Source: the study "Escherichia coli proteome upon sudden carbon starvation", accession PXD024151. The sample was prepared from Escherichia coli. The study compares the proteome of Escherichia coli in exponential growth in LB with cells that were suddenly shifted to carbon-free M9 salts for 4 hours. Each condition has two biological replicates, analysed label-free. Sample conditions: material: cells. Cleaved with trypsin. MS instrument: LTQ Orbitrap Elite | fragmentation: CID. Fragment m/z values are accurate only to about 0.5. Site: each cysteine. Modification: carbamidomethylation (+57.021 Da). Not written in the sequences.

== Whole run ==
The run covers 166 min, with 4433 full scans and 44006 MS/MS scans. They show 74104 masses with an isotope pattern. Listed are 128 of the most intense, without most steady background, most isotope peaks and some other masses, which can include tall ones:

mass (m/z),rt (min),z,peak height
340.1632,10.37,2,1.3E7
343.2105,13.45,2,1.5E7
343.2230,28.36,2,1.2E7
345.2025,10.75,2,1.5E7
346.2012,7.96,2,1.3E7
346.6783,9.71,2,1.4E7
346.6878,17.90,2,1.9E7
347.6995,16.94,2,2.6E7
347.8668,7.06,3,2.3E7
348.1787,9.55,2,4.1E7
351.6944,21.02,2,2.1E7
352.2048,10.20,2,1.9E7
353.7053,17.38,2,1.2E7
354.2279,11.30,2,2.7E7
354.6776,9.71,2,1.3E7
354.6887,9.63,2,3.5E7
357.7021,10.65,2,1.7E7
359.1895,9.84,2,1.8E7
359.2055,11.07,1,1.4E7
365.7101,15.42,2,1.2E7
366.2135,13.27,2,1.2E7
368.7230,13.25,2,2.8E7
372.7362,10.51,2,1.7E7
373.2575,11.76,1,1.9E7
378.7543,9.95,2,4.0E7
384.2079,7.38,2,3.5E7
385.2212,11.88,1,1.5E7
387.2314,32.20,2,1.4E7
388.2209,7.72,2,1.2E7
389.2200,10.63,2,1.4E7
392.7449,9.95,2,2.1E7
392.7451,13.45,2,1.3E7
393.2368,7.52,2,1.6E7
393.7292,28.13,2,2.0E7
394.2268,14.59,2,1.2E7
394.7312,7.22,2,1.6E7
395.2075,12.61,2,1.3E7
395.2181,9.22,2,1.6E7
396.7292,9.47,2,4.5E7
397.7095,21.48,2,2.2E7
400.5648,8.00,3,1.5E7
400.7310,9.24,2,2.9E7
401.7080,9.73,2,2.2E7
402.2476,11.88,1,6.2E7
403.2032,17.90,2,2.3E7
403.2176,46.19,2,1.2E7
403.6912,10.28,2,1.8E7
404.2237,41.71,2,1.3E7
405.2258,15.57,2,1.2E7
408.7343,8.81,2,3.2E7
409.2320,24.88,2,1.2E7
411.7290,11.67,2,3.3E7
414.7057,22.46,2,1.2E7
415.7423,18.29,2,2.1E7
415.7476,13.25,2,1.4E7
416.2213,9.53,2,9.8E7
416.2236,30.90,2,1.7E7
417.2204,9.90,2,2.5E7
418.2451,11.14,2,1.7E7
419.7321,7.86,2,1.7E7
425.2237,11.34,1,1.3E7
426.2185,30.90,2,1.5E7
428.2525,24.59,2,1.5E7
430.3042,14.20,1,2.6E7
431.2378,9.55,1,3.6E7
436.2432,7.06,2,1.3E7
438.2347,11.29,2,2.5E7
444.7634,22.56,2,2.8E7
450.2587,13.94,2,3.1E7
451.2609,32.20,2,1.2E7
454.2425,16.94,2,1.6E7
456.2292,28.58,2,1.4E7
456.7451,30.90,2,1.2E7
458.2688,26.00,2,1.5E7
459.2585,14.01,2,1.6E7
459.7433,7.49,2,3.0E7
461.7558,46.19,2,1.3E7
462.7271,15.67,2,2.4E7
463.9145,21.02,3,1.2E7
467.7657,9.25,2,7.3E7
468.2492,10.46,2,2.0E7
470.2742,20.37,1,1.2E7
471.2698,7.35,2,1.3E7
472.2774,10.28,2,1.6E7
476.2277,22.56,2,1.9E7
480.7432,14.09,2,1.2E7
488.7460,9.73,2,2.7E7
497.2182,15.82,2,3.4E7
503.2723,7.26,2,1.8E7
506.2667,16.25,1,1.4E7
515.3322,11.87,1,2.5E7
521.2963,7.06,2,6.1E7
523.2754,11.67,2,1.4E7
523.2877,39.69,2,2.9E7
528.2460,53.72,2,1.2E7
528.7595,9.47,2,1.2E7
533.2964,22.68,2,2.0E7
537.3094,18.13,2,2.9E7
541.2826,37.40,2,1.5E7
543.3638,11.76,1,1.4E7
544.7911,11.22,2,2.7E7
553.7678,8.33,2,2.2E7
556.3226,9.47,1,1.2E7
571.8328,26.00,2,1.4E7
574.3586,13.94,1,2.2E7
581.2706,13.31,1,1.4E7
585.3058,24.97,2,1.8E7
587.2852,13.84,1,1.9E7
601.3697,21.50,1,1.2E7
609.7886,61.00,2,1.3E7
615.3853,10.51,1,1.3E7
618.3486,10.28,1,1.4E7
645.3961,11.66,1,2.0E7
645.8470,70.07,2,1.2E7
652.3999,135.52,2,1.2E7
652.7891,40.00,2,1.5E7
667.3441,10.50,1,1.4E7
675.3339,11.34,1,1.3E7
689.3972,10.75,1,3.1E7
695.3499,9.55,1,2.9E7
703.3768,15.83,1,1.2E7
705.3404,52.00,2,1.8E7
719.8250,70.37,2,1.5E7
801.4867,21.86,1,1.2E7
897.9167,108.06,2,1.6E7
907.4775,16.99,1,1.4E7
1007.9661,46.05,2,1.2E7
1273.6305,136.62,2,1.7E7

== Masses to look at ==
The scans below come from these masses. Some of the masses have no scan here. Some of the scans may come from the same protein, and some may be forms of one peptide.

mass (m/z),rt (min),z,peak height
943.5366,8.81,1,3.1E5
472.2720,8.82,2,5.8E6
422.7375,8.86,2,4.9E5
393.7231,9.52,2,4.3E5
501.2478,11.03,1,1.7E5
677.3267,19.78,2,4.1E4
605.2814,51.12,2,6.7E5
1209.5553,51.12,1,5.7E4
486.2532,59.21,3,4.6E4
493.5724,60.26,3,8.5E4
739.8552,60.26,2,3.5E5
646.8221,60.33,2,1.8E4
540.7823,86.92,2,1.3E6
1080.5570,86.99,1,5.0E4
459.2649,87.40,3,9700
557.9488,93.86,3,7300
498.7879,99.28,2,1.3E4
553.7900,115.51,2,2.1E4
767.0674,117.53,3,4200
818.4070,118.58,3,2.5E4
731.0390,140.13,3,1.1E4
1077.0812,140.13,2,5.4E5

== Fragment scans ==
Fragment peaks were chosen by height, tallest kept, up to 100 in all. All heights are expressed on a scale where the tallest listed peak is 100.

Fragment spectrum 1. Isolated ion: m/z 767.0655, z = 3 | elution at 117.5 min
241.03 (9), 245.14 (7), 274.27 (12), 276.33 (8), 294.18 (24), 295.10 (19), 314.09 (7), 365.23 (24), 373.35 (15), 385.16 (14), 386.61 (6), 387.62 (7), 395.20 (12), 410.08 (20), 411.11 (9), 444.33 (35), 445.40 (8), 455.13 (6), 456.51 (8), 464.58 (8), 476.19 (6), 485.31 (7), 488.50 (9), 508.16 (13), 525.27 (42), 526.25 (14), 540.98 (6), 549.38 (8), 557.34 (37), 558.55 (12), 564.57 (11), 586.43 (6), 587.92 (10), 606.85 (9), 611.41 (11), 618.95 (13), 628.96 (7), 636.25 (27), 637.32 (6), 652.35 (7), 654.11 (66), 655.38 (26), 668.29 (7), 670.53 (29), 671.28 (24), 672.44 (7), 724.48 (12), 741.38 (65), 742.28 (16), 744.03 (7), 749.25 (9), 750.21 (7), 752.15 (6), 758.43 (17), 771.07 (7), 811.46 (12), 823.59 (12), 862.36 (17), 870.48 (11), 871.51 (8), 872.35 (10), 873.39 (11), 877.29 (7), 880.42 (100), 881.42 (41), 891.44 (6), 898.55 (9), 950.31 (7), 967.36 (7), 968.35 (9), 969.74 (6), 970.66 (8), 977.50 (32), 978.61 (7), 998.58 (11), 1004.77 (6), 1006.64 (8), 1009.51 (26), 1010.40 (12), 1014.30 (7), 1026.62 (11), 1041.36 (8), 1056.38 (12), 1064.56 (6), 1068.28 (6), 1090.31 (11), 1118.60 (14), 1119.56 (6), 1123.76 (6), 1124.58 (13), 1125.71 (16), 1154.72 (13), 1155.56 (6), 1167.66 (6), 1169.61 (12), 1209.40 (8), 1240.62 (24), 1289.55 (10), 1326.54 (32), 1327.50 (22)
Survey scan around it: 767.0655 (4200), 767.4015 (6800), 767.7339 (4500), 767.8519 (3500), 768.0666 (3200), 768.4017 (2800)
Matched peaks:
ion	m/z
y2 +VR	274.27
y3 +V	373.35
y4 +A	444.33
y5 +L	557.34
y6 +L	670.53
y7 +A	741.38
y8 +E	870.48
y9 +Q	998.58
b4	385.16
b10	1041.36
b11 +L	1154.72
b16^2+	872.35
y7-NH3	724.48
y4 isotope	445.40
y7 isotope	742.28
y8 isotope	871.51
b11 isotope	1155.56
Candidate: APTDGEQDRALM(+15.99)QEALLAVVR
How sure: 99%

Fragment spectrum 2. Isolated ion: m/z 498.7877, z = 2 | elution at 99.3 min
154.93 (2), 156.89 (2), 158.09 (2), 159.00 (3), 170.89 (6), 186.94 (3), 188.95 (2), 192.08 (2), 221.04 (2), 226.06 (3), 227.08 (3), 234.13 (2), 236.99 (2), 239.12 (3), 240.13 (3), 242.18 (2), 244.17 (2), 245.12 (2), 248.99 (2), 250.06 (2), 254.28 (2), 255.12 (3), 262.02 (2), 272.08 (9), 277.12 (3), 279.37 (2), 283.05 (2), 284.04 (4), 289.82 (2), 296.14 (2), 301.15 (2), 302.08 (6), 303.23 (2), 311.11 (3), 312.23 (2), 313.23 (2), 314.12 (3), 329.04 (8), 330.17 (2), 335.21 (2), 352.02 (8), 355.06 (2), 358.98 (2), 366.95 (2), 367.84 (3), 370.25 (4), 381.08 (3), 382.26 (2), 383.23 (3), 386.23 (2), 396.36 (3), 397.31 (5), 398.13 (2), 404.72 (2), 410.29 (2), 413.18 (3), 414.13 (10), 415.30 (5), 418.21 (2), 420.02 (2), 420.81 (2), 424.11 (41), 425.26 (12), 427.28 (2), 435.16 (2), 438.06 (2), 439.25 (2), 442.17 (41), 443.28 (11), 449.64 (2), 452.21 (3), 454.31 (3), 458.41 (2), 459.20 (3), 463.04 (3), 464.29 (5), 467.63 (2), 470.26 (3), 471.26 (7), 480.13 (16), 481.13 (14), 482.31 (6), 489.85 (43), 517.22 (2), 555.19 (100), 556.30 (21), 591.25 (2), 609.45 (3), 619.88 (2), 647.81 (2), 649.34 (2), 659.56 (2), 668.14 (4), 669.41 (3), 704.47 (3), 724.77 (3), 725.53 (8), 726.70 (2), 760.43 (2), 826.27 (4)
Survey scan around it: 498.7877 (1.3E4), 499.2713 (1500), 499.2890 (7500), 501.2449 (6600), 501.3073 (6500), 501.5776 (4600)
Matched peaks:
ion	m/z
y2 +PW	302.08
y4 +PR	555.19
y7 +TGL	826.27
b3 +IGT	272.08
b4 +G	329.04
b5 +L	442.17
y1-H2O	186.94
y2-H2O	284.04
b4-H2O	311.11
b5-H2O	424.11
a5 or y7^2+	414.13
precursor-H2O^2+	489.85
immonium W	159.00
b5-H2O isotope	425.26
b5 isotope	443.28
y4 isotope	556.30
Candidate: IGTGLPRPW
How sure: 99%

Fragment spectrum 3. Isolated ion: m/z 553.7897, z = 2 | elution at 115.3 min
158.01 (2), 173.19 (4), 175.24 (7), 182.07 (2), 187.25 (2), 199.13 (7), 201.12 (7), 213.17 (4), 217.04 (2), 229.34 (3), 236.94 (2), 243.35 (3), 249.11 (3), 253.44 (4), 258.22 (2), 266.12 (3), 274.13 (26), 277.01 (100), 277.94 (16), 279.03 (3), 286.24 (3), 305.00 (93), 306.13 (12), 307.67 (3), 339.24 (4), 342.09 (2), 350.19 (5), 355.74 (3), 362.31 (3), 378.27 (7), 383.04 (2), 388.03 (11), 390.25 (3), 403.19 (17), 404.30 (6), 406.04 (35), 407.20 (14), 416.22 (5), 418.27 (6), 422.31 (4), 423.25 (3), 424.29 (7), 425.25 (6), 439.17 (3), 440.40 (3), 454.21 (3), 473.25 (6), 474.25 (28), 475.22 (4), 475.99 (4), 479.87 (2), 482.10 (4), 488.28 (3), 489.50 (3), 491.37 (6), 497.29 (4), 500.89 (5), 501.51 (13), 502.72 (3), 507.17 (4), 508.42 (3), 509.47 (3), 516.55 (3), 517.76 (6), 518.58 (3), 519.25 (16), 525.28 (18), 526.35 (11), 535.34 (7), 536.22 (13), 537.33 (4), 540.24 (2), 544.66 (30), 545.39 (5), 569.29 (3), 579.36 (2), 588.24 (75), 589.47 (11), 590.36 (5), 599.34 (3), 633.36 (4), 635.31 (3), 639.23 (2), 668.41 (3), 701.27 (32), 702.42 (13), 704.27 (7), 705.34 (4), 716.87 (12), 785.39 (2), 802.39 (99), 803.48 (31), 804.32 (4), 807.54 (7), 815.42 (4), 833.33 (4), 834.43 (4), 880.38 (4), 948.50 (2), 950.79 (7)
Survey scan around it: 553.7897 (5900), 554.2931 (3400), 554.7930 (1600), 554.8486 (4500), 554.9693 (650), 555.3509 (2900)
Matched peaks:
ion	m/z
y2 +VR	274.13
y3 +E	403.19
y4 +A	474.25
y5 +N	588.24
y6 +I	701.27
y7 +T	802.39
b2 +(+26.02)-MF	305.00
b3 +T	406.04
b4 +I	519.25
b6 +NA	704.27
b7 +E	833.33
y7-NH3	785.39
b3-H2O	388.03
b7-H2O	815.42
a2	277.01
precursor-H2O^2+	544.66
y3 isotope	404.30
y6 isotope	702.42
y7 isotope	803.48
Candidate: (+26.02)-MFTINAEVR
How sure: 85%
Next best: another sequence or form (15%)

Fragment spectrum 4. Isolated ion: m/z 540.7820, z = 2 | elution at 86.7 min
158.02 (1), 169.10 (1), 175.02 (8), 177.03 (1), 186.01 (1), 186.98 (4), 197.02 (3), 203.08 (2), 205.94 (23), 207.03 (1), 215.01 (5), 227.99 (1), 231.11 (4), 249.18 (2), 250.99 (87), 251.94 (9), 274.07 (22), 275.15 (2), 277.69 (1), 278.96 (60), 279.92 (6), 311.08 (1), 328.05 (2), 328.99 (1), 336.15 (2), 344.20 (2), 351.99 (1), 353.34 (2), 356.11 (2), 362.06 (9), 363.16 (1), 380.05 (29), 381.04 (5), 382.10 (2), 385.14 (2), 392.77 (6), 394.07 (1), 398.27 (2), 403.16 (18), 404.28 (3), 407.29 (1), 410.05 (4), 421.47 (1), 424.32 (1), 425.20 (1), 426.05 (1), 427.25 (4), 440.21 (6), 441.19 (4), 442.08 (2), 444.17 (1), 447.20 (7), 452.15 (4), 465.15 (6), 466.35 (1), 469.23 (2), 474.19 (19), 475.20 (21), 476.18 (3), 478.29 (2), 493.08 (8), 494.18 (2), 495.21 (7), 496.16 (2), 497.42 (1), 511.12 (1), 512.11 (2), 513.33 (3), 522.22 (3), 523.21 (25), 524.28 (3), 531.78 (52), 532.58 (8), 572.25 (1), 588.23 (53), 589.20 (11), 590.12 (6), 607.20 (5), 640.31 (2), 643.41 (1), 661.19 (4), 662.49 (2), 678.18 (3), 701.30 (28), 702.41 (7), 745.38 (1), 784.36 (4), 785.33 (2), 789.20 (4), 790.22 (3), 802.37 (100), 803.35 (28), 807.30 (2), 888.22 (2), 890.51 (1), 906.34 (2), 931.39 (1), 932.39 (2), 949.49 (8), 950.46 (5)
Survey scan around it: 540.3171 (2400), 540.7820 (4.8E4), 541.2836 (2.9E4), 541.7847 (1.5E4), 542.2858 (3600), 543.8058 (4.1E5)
Relative to scan 3, this peptide measures about 26.02 Da lighter. The peaks in common include scan 3's y2, y3, y4, y5, y6 and y7. Moved by the same mass: scan 3's b2 to 278.96, b3 to 380.05, b4 to 493.08, b6 to 678.18, b7 to 807.30.
Matched peaks:
ion	m/z
y1 +R	175.02
y2 +V	274.07
y3 +E	403.16
y4 +A	474.19
y5 +N	588.23
y6 +I	701.30
y7 +T	802.37
y8 +F	949.49
b2 +MF	278.96
b3 +T	380.05
b4 +I	493.08
b5 +N	607.20
b6 +A	678.18
b7 +E	807.30
b8 +V	906.34
y7-H2O	784.36
b3-H2O	362.06
b6-NH3	661.19
b7-H2O	789.20
a2	250.99
a4	465.15
b4-H2O or y8^2+	475.20
precursor-H2O^2+	531.78
b3-H2O isotope	363.16
b3 isotope	381.04
y3 isotope	404.28
b4 isotope	494.18
y6 isotope	702.41
y7 isotope	803.35
y8 isotope	950.46
Candidate: MFTINAEVR
How sure: 99%

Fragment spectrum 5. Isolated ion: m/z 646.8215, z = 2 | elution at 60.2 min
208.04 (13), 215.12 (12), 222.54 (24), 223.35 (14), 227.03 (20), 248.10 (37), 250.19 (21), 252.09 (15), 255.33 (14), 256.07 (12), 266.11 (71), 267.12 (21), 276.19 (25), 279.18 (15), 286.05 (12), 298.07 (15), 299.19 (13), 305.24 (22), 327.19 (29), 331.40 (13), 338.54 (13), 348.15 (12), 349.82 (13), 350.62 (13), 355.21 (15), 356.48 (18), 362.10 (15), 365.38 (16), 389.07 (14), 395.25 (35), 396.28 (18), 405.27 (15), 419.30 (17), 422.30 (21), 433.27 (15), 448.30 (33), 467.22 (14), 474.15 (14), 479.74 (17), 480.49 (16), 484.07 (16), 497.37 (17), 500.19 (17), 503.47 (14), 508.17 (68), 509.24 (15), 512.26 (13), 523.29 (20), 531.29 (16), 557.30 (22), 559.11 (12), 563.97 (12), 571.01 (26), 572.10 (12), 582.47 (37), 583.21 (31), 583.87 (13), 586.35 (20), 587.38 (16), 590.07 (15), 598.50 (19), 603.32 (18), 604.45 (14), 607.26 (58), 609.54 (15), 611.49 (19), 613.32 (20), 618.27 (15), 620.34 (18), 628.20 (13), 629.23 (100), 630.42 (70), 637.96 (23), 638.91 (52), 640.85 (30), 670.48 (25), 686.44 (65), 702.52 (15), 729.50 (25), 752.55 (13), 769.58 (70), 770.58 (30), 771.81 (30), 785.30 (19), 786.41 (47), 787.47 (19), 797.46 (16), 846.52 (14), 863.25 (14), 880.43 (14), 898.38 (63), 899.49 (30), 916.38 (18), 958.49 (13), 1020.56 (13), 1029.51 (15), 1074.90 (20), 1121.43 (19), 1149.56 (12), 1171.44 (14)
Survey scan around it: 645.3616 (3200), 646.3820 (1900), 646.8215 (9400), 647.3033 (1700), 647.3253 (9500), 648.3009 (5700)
Matched peaks:
ion	m/z
y4	422.30
y5 +T	523.29
y6 +Y	686.44
y7 +V	785.30
y8 +L	898.38
y10^2+ +HE	583.21
y11^2+ +G	611.49
b3 +AGH	266.11
b4 +E	395.25
b5 +L	508.17
b6 +V	607.26
y3-NH3	348.15
b3-H2O	248.10
precursor-H2O^2+	637.96
b5 isotope	509.24
y8 isotope	899.49
Candidate: AGHELVYTGMSK
How sure: 99%

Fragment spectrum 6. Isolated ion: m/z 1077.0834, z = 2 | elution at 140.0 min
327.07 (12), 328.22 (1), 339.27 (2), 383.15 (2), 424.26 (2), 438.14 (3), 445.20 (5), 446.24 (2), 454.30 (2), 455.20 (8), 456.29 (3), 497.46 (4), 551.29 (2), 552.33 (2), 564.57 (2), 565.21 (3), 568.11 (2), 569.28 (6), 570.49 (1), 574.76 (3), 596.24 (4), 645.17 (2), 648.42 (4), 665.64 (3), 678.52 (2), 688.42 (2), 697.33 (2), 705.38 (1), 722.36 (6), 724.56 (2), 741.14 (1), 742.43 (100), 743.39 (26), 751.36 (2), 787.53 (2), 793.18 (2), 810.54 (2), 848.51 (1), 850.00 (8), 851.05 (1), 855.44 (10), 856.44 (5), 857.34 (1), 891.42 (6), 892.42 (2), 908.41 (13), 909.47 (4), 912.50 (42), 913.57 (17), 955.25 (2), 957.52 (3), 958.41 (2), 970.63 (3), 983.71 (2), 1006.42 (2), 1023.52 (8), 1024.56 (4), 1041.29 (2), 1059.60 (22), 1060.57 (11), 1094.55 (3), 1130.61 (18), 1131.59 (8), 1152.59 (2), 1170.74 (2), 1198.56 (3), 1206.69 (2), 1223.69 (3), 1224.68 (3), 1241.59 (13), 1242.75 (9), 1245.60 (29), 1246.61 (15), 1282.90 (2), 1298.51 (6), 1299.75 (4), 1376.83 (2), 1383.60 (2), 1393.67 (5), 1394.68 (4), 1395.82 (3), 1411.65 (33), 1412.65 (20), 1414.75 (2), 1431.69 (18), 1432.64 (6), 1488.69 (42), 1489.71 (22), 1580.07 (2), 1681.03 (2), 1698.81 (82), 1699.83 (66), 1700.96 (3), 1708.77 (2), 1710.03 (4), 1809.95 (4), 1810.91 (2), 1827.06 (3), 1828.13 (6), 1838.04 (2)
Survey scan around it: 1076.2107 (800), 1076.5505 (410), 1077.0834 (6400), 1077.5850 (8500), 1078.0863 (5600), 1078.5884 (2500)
Matched peaks:
ion	m/z
y5	445.20
y8 +PAE	742.43
y9 +L	855.44
y10 +G	912.50
y11 +F	1059.60
y12 +A	1130.61
y13 +D	1245.60
y14 +W	1431.69
y15 +G	1488.69
y17 +PI	1698.81
y17^2+	850.00
y19^2+ +LQ	970.63
b3 +NVL	327.07
b4 +Q	455.20
b7 +PIG	722.36
b8 +W	908.41
b9 +D	1023.52
b10 +A	1094.55
b11 +F	1241.59
b12 +G	1298.51
b13 +L	1411.65
b16 +PAE	1708.77
y18-NH3	1809.95
b4-NH3	438.14
b6-NH3	648.42
b7-NH3	705.38
b8-NH3	891.42
b9-NH3	1006.42
b11-H2O	1223.69
b11-NH3	1224.68
b13-H2O	1393.67
y8 isotope	743.39
y9 isotope	856.44
b8-NH3 isotope	892.42
b8 isotope	909.47
y10 isotope	913.57
b9 isotope	1024.56
y11 isotope	1060.57
y12 isotope	1131.59
b11 isotope	1242.75
y13 isotope	1246.61
b13 isotope	1412.65
y14 isotope	1432.64
y15 isotope	1489.71
y17 isotope	1699.83
y18-NH3 isotope	1810.91
Candidate: NVLQPIGWDAFGLPAEGAAVK
How sure: 99%

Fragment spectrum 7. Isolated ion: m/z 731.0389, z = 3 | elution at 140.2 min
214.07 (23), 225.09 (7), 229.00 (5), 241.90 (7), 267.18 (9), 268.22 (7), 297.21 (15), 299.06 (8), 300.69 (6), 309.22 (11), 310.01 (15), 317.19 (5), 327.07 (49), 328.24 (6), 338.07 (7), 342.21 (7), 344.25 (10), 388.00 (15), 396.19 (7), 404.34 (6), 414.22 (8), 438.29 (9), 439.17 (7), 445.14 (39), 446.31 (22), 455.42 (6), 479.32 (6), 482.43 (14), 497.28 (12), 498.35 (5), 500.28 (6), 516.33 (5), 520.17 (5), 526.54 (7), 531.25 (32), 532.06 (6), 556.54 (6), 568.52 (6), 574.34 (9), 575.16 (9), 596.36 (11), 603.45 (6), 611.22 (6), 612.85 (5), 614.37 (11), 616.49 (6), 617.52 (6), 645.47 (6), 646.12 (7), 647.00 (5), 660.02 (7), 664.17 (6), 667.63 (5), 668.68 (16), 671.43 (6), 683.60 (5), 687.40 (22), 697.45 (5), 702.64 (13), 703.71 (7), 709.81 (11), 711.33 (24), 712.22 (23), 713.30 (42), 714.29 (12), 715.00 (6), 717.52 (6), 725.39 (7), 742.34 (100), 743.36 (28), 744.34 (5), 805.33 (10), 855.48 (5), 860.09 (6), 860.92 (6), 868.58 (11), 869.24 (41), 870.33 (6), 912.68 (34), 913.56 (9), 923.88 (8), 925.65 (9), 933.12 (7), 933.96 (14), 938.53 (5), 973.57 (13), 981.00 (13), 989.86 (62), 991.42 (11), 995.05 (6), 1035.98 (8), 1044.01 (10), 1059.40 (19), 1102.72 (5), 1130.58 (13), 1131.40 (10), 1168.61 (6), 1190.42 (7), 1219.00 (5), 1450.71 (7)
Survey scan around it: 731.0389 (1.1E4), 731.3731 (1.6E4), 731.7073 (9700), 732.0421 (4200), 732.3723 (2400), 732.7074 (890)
Relative to scan 6, the neutral mass is about 37.94 Da heavier. Recurring here: that scan's b3, y5, y8, y9, y11 and y12. Moved by the same mass, divided by the ion's charge: that scan's y17^2+ to 869.24, y19^2+ to 989.86.
Matched peaks:
ion	m/z
y3 +AVK	317.19
y5 +GA	445.14
y6 +E	574.34
y8 +PA	742.34
y9 +L	855.48
y11 +FG	1059.40
y12 +A	1130.58
y17^2+	869.24
y19^2+ +LQ	989.86
b2 +NV	214.07
b3 +L	327.07
b9^2+	531.25
b12^2+ +AFG	668.68
b19^2+	973.57
b3-NH3	310.01
y8 isotope	743.36
y12 isotope	1131.40
Candidate: NVLQPIGWDAFGLPAEGAAVK with a calcium ion in place of two protons (+37.947 Da) (unlocalised)
How sure: 90%

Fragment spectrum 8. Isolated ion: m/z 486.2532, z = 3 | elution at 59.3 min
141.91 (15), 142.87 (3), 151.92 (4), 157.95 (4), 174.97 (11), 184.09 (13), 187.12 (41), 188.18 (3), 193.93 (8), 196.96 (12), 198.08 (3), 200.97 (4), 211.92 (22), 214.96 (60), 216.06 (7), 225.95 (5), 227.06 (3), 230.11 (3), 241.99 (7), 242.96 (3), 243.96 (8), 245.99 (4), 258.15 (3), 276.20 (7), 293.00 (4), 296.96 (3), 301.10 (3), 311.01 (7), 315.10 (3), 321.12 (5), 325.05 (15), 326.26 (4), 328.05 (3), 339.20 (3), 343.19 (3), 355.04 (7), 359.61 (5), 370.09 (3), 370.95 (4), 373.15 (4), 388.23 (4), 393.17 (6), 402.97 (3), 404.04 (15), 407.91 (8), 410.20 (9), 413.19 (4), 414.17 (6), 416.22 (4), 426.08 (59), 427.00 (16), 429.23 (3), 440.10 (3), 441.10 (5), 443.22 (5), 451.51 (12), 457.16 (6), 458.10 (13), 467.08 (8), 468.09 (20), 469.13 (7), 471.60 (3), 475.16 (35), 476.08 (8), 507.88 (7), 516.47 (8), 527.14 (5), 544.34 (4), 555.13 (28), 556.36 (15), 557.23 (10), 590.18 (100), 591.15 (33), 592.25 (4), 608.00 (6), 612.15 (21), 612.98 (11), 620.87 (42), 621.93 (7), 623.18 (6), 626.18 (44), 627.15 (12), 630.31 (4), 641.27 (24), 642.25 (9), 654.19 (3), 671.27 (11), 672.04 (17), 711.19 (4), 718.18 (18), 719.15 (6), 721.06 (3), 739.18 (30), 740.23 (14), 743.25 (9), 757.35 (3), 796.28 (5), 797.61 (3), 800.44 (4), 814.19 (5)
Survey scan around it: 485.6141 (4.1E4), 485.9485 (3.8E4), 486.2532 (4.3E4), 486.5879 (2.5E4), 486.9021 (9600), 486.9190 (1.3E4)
Matched peaks:
ion	m/z
y1 +R	174.97
y3 +PA	343.19
y9^2+	458.10
b2 +AD	187.12
b3 +G	243.96
b4 +A	315.10
b5 +Q	443.22
b7 +VV	641.27
b5-NH3	426.08
b5-NH3 isotope	427.00
b7 isotope	642.25
Candidate: ADGAQVVVADTSPAR
How sure: 98%

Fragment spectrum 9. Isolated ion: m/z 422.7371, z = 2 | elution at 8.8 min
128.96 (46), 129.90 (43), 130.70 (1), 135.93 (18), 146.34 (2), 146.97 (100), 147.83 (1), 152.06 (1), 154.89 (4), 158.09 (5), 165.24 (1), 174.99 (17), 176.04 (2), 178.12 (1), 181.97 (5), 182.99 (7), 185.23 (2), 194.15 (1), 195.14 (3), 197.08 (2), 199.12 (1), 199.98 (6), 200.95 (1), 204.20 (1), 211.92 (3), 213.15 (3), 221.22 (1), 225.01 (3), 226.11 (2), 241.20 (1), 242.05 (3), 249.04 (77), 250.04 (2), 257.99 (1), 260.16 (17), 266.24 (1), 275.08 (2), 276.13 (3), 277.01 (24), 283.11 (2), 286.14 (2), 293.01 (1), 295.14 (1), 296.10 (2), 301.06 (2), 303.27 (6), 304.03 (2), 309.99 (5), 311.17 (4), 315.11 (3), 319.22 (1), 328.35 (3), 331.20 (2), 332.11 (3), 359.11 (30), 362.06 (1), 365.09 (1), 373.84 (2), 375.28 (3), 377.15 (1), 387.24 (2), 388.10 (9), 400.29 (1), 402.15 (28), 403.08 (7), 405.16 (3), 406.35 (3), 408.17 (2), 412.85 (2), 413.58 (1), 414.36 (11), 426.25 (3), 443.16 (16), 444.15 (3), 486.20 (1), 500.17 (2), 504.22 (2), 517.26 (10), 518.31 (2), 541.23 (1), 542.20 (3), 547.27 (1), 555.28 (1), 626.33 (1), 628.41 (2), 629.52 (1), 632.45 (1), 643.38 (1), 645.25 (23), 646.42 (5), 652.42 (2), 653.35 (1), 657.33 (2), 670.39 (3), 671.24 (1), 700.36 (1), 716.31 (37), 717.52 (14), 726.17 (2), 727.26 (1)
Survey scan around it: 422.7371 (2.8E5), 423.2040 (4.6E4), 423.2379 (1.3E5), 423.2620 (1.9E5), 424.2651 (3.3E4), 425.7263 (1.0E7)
Matched peaks:
ion	m/z
y1 +R	174.99
y3 +VQ	402.15
y4 +D	517.26
y5 +Q	645.25
y6 +A	716.31
y6^2+	359.11
b4	443.16
b5 +V	542.20
b6 +Q	670.39
y1-NH3	158.09
b2-H2O	181.97
b2-NH3	182.99
y3 isotope	403.08
b4 isotope	444.15
y4 isotope	518.31
y5 isotope	646.42
b6 isotope	671.24
Candidate: KAQDVQR
How sure: 99%

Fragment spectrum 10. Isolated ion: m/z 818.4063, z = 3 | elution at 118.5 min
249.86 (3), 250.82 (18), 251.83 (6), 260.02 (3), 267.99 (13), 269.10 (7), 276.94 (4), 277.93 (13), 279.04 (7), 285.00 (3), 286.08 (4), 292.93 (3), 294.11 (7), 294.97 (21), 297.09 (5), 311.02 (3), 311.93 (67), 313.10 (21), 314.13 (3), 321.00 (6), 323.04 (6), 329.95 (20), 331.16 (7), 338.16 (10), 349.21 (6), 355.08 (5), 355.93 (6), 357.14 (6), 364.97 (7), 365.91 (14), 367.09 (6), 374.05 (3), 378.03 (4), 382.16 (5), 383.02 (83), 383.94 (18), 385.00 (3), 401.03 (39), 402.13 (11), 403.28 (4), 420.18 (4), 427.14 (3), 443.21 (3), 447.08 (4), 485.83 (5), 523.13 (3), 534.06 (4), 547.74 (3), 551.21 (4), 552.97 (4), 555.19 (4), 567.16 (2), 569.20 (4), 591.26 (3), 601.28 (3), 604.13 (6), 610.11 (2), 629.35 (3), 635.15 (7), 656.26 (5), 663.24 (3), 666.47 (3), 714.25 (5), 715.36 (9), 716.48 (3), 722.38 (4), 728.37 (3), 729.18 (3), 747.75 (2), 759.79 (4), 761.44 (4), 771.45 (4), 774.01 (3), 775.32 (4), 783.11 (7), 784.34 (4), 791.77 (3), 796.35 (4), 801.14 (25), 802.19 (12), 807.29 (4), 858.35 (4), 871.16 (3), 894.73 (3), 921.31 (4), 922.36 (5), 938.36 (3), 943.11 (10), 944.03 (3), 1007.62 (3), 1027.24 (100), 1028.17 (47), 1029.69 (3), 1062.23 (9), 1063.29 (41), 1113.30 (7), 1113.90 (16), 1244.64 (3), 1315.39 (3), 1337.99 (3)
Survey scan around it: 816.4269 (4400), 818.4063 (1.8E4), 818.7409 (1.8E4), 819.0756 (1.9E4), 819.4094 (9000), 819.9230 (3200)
Matched peaks:
ion	m/z
y6	761.44
y13^2+	801.14
y15^2+ +PW	943.11
y17^2+ +PA	1027.24
b3 +NNT	329.95
b4 +A	401.03
b6 +PA	569.20
b7 +P	666.47
b4 isotope	402.13
Candidate: NNTAPAPWTYDNIAYMKNQLK
How sure: 99%

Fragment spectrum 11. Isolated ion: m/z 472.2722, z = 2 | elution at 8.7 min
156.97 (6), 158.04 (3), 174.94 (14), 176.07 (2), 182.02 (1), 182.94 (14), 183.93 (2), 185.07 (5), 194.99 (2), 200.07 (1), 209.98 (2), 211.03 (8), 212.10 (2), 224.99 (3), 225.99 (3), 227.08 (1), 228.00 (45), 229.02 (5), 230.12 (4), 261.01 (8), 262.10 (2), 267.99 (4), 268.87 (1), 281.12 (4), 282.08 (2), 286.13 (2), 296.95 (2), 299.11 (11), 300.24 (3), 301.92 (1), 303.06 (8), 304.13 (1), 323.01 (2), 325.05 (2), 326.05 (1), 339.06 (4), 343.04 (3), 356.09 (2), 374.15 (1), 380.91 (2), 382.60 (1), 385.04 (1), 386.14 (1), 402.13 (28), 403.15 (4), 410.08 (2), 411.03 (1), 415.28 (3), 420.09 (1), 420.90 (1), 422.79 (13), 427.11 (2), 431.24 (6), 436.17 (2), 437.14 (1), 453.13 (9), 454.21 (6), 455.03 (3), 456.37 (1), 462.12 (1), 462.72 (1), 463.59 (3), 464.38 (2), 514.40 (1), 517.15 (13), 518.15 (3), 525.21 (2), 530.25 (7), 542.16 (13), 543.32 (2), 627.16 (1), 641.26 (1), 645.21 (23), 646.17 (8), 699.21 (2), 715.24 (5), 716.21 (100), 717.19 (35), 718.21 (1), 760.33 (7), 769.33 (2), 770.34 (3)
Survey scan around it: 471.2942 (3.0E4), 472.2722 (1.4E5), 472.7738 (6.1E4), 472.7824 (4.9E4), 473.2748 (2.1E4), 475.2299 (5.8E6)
Relative to scan 9, the neutral mass is about 99.07 Da heavier. Recurring here: scan 9's y1, y3, y4, y5 and y6. Moved by the same mass: scan 9's b4 to 542.16 (b5 here), b6 to 769.33 (b7 here).
Matched peaks:
ion	m/z
y1 +R	174.94
y2 +Q	303.06
y3 +V	402.13
y4 +D	517.15
y5 +Q	645.21
y6 +A	716.21
y7^2+ +K	422.79
b2 +VK	228.00
b3 +A	299.11
b4 +Q	427.11
b5 +D	542.16
b7 +VQ	769.33
y1-H2O	156.97
b2-H2O	209.98
b2-NH3	211.03
b3-H2O	281.12
y3 isotope	403.15
y4 isotope	518.15
b5 isotope	543.32
y5 isotope	646.17
y6 isotope	717.19
Candidate: VKAQDVQR
How sure: 99%

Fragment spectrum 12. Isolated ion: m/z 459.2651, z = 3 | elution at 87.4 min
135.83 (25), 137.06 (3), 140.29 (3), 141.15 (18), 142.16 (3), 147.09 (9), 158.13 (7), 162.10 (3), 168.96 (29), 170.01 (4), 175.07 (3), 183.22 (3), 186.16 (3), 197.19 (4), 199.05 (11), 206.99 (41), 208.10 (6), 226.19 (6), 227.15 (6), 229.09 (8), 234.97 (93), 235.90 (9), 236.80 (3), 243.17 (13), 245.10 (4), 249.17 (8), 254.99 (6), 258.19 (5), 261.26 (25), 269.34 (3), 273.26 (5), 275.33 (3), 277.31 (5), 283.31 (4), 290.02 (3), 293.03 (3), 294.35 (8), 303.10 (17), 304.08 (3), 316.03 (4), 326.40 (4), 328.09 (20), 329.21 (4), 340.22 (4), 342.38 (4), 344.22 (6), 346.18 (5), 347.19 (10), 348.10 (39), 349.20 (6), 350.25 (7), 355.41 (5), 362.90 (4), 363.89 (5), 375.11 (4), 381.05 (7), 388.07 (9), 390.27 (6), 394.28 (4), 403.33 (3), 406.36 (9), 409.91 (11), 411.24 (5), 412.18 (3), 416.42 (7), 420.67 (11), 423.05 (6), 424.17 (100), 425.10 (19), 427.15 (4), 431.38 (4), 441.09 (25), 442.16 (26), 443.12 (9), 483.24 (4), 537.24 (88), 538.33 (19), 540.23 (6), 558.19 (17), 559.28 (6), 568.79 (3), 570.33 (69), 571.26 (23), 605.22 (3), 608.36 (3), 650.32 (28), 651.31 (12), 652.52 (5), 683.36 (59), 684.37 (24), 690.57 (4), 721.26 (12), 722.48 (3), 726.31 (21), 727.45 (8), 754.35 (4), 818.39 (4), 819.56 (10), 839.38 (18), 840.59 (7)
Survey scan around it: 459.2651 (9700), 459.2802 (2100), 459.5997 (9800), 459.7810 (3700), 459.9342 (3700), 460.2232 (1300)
Matched peaks:
ion	m/z
y1 +K	147.09
y4 +YGG	424.17
y5 +I	537.24
y6 +I	650.32
y7 +A	721.26
y8 +P	818.39
y8^2+	409.91
y9^2+ +F	483.24
b2 +(+26.02)-AA	168.96
b5 +NKF	558.19
b6^2+ +P	328.09
b7 +A	726.31
b8 +I	839.38
b8^2+	420.67
b5-H2O	540.23
y4 isotope	425.10
y5 isotope	538.33
b5 isotope	559.28
y6 isotope	651.31
b7 isotope	727.45
Candidate: (+26.02)-AANKFPAIIYGGK
How sure: 85%
Next best: another sequence or form (15%)

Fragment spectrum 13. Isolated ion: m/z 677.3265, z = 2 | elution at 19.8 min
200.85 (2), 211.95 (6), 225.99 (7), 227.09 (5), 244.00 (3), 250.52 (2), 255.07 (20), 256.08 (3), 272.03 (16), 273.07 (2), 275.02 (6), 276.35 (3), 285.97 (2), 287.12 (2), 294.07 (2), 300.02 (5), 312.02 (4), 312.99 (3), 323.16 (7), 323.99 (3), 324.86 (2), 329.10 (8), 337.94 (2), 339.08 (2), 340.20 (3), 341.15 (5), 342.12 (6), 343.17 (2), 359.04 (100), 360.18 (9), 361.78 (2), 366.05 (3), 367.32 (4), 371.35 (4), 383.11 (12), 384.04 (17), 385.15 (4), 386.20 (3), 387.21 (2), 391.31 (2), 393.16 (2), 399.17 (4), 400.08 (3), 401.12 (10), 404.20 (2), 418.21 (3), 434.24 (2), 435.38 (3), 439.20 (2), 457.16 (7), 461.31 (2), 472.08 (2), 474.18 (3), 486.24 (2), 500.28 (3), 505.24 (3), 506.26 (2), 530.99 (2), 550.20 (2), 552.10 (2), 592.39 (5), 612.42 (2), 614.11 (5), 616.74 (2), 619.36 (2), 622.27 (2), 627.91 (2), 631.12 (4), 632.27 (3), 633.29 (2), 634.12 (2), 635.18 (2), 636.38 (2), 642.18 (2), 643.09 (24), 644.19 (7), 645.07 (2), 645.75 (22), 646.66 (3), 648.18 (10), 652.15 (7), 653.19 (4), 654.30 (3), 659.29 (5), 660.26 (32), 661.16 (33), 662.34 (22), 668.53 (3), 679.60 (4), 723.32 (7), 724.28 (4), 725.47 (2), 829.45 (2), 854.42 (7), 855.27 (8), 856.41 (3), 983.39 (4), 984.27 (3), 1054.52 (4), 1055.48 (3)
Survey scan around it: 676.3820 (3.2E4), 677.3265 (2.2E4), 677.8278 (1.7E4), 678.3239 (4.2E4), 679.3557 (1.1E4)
Matched peaks:
ion	m/z
y2 +KK	275.02
y3 +E	404.20
y5 +TM(+15.99)	652.15
y6 +A	723.32
y7 +M	854.42
y8 +E	983.39
y9 +A	1054.52
b3 +VAE	300.02
b5 +AE	500.28
b6 +M	631.12
a3	272.03
a5	472.08
y8 isotope	984.27
y9 isotope	1055.48
Candidate: VAEAEMATM(+15.99)EKK
How sure: 85%
Next best: another sequence or form (15%)

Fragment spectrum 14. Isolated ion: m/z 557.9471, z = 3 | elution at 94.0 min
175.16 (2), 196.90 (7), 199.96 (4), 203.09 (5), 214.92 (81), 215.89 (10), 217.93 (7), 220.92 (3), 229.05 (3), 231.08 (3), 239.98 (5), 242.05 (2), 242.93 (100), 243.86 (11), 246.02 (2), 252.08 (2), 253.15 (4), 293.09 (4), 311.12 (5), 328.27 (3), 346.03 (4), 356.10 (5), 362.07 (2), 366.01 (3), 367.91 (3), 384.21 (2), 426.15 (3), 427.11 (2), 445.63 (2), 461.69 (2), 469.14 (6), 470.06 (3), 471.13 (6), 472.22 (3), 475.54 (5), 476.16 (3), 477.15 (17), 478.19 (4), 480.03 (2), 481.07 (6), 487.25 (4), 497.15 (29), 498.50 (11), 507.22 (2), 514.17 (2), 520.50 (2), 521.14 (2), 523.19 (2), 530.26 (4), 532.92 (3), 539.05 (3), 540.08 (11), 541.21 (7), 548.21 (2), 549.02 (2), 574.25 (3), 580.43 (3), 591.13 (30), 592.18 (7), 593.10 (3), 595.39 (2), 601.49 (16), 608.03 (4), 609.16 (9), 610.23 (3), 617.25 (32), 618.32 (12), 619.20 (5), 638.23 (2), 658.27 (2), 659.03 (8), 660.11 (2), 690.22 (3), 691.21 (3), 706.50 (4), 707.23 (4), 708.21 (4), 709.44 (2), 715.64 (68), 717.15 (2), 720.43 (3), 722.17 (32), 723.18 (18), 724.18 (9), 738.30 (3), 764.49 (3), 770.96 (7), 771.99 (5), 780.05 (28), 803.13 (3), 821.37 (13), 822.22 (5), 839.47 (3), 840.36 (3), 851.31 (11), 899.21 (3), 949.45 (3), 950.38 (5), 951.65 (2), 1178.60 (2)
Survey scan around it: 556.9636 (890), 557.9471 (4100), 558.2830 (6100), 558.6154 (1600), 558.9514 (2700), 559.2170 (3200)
Matched peaks:
ion	m/z
y2 +AK	217.93
y3 +Q	346.03
y4 +M	477.15
y5 +N	591.13
y6 +M	722.17
y7 +V	821.37
y8 +K	949.45
y10^2+ +HD	601.49
y12^2+ +LD	715.64
y13^2+ +E	780.05
b2 +IE	242.93
b3 +L	356.10
b4 +D	471.13
b7 +HDK	851.31
b8 +V	950.38
y2-H2O	199.96
a2	214.92
y4 isotope	478.19
y7 isotope	822.22
Candidate: IELDHDKVMNMQAK
How sure: 99%

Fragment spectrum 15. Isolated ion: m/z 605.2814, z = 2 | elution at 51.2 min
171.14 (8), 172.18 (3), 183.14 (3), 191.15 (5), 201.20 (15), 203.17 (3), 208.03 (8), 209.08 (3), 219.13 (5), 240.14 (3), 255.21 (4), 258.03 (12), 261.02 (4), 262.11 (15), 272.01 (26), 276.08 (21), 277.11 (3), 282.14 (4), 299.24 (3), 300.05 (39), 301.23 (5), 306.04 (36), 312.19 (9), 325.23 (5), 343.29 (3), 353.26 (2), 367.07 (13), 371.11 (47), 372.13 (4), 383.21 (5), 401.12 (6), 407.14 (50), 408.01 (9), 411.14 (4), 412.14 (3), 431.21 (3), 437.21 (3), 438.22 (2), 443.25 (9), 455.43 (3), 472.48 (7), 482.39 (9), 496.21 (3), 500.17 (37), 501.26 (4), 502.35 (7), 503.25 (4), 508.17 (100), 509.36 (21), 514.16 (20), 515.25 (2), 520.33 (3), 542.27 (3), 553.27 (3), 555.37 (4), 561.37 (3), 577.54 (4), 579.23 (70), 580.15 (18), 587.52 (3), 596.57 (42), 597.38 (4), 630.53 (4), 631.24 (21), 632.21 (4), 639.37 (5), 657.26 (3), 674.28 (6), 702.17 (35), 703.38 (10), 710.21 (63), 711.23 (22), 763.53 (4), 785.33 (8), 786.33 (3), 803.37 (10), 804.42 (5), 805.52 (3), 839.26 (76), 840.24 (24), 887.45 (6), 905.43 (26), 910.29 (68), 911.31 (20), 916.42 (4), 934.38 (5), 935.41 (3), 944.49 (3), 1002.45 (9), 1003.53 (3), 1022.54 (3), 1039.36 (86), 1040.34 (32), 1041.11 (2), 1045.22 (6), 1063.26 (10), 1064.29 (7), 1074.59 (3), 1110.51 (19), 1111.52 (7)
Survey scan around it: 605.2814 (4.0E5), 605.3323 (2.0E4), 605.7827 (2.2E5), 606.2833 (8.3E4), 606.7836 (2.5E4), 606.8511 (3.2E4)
Compared with scan 13, this peptide measures about 144.09 Da lighter. The peaks in common include scan 13's b3, b5 and b6. Shifted by that mass: scan 13's y5 to 508.17 (y4 here), y6 to 579.23 (y5 here), y7 to 710.21 (y6 here), y8 to 839.26 (y7 here), y9 to 910.29 (y8 here).
Matched peaks:
ion	m/z
y2 +EK	276.08
y3 +M	407.14
y4 +T	508.17
y5 +A	579.23
y6 +M	710.21
y7 +E	839.26
y8 +A	910.29
y9 +E	1039.36
y10 +A	1110.51
b2 +VA	171.14
b3 +E	300.05
b4 +A	371.11
b5 +E	500.17
b6 +M	631.24
b7 +A	702.17
b8 +T	803.37
b9 +M	934.38
b10 +E	1063.26
y2-H2O	258.03
b3-H2O	282.14
b8-H2O	785.33
a3	272.01
a7	674.28
precursor-H2O^2+	596.57
b4 isotope	372.13
y3 isotope	408.01
b5 isotope	501.26
y4 isotope	509.36
y5 isotope	580.15
b6 isotope	632.21
y6 isotope	711.23
b8-H2O isotope	786.33
b8 isotope	804.42
y7 isotope	840.24
y8 isotope	911.31
b9 isotope	935.41
y9 isotope	1040.34
b10 isotope	1064.29
y10 isotope	1111.52
Candidate: VAEAEMATMEK
How sure: 99%

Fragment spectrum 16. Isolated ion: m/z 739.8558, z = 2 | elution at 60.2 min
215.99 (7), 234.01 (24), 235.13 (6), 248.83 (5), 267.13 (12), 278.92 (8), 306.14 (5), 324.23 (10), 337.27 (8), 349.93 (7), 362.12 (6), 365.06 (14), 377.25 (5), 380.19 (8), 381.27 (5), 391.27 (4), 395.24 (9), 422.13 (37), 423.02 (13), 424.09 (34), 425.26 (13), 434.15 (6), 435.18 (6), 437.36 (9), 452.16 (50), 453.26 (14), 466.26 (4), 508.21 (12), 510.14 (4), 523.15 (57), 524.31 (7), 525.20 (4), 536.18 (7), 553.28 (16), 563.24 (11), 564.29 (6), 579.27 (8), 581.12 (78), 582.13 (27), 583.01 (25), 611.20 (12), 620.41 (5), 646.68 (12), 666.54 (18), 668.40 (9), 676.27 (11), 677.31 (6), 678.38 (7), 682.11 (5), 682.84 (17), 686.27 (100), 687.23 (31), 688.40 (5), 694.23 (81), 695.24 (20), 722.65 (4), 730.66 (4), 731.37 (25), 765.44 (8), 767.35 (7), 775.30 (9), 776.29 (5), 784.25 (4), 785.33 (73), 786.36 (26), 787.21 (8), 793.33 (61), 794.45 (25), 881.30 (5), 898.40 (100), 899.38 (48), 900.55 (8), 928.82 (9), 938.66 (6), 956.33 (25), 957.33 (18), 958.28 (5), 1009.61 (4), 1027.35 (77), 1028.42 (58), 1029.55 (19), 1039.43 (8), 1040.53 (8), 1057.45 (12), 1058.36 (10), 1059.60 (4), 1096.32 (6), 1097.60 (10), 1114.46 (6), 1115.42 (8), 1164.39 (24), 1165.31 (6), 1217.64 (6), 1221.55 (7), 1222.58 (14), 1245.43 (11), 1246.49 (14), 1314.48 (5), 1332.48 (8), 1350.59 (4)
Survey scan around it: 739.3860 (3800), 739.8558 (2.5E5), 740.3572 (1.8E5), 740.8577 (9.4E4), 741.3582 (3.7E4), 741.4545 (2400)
Relative to scan 5, this peptide measures about 186.07 Da heavier. Shared peaks include that scan's y4, y5, y6, y7, y8 and y11^2+. Moved by the same mass: scan 5's b3 to 452.16 (b5 here), b4 to 581.12 (b6 here), b5 to 694.23 (b7 here), b6 to 793.33 (b8 here).
Matched peaks:
ion	m/z
y2 +SK	234.01
y3 +M	365.06
y4 +G	422.13
y5 +T	523.15
y6 +Y	686.27
y7 +V	785.33
y8 +L	898.40
y9 +E	1027.35
y10 +H	1164.39
y11 +G	1221.55
y11^2+	611.20
y12^2+ +A	646.68
b5	452.16
b6 +E	581.12
b7 +L	694.23
b8 +V	793.33
b9 +Y	956.33
b10 +T	1057.45
b11 +G	1114.46
b12 +M	1245.43
b13 +S	1332.48
y2-H2O	215.99
y7-H2O	767.35
y8-NH3	881.30
b5-H2O	434.15
b6-H2O	563.24
b7-H2O	676.27
b8-H2O	775.30
b10-H2O	1039.43
b13-H2O	1314.48
a5	424.09
y4 isotope	423.02
b5 isotope	453.26
y5 isotope	524.31
b6 isotope	582.13
b7-H2O isotope	677.31
y6 isotope	687.23
b7 isotope	695.24
b8-H2O isotope	776.29
y7 isotope	786.36
b8 isotope	794.45
y8 isotope	899.38
b9 isotope	957.33
y9 isotope	1028.42
b10 isotope	1058.36
y10 isotope	1165.31
Candidate: DAAGHELVYTGMSK
How sure: 99%

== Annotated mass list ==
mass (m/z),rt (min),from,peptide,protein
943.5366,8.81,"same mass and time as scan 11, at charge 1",VKAQDVQR,rplY
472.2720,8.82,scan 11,VKAQDVQR,rplY
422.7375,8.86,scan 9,KAQDVQR,rplY
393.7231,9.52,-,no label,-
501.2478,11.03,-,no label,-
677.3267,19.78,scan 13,VAEAEMATM(+15.99)EKK,leuS
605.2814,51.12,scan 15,VAEAEMATMEK,leuS
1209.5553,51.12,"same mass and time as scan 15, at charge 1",VAEAEMATMEK,leuS
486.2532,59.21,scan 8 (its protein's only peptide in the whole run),ADGAQVVVADTSPAR,lgoD (rests on one peptide)
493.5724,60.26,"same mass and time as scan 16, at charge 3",DAAGHELVYTGMSK,leuS
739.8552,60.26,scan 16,DAAGHELVYTGMSK,leuS
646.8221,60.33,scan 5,AGHELVYTGMSK,leuS
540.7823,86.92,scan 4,MFTINAEVR,rplY
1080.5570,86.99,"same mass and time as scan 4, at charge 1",MFTINAEVR,rplY
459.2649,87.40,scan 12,(+26.02)-AANKFPAIIYGGK,rplY
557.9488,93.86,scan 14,IELDHDKVMNMQAK,rplY
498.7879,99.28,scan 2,IGTGLPRPW,panE
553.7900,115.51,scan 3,(+26.02)-MFTINAEVR,rplY
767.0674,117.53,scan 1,APTDGEQDRALM(+15.99)QEALLAVVR,leuS
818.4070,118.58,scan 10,NNTAPAPWTYDNIAYMKNQLK,leuS
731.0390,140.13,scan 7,"NVLQPIGWDAFGLPAEGAAVK, carrying a calcium ion in place of two protons (+37.947 Da) at an undetermined site",leuS
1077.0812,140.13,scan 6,NVLQPIGWDAFGLPAEGAAVK,leuS

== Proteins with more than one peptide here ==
- Scans 1, 5, 6, 7, 10, 13, 15 and 16: 7 peptides of Leucine--tRNA ligase (leuS, P07813). These scans cover residues 72-113, 290-301, 606-619 and 739-759 of its 860 residues.
- Scans 3, 4, 9, 11, 12 and 14: 5 peptides of Large ribosomal subunit protein bL25 (rplY, P68919). These scans cover residues 1-9, 22-34, 40-53 and 72-79 of its 94 residues.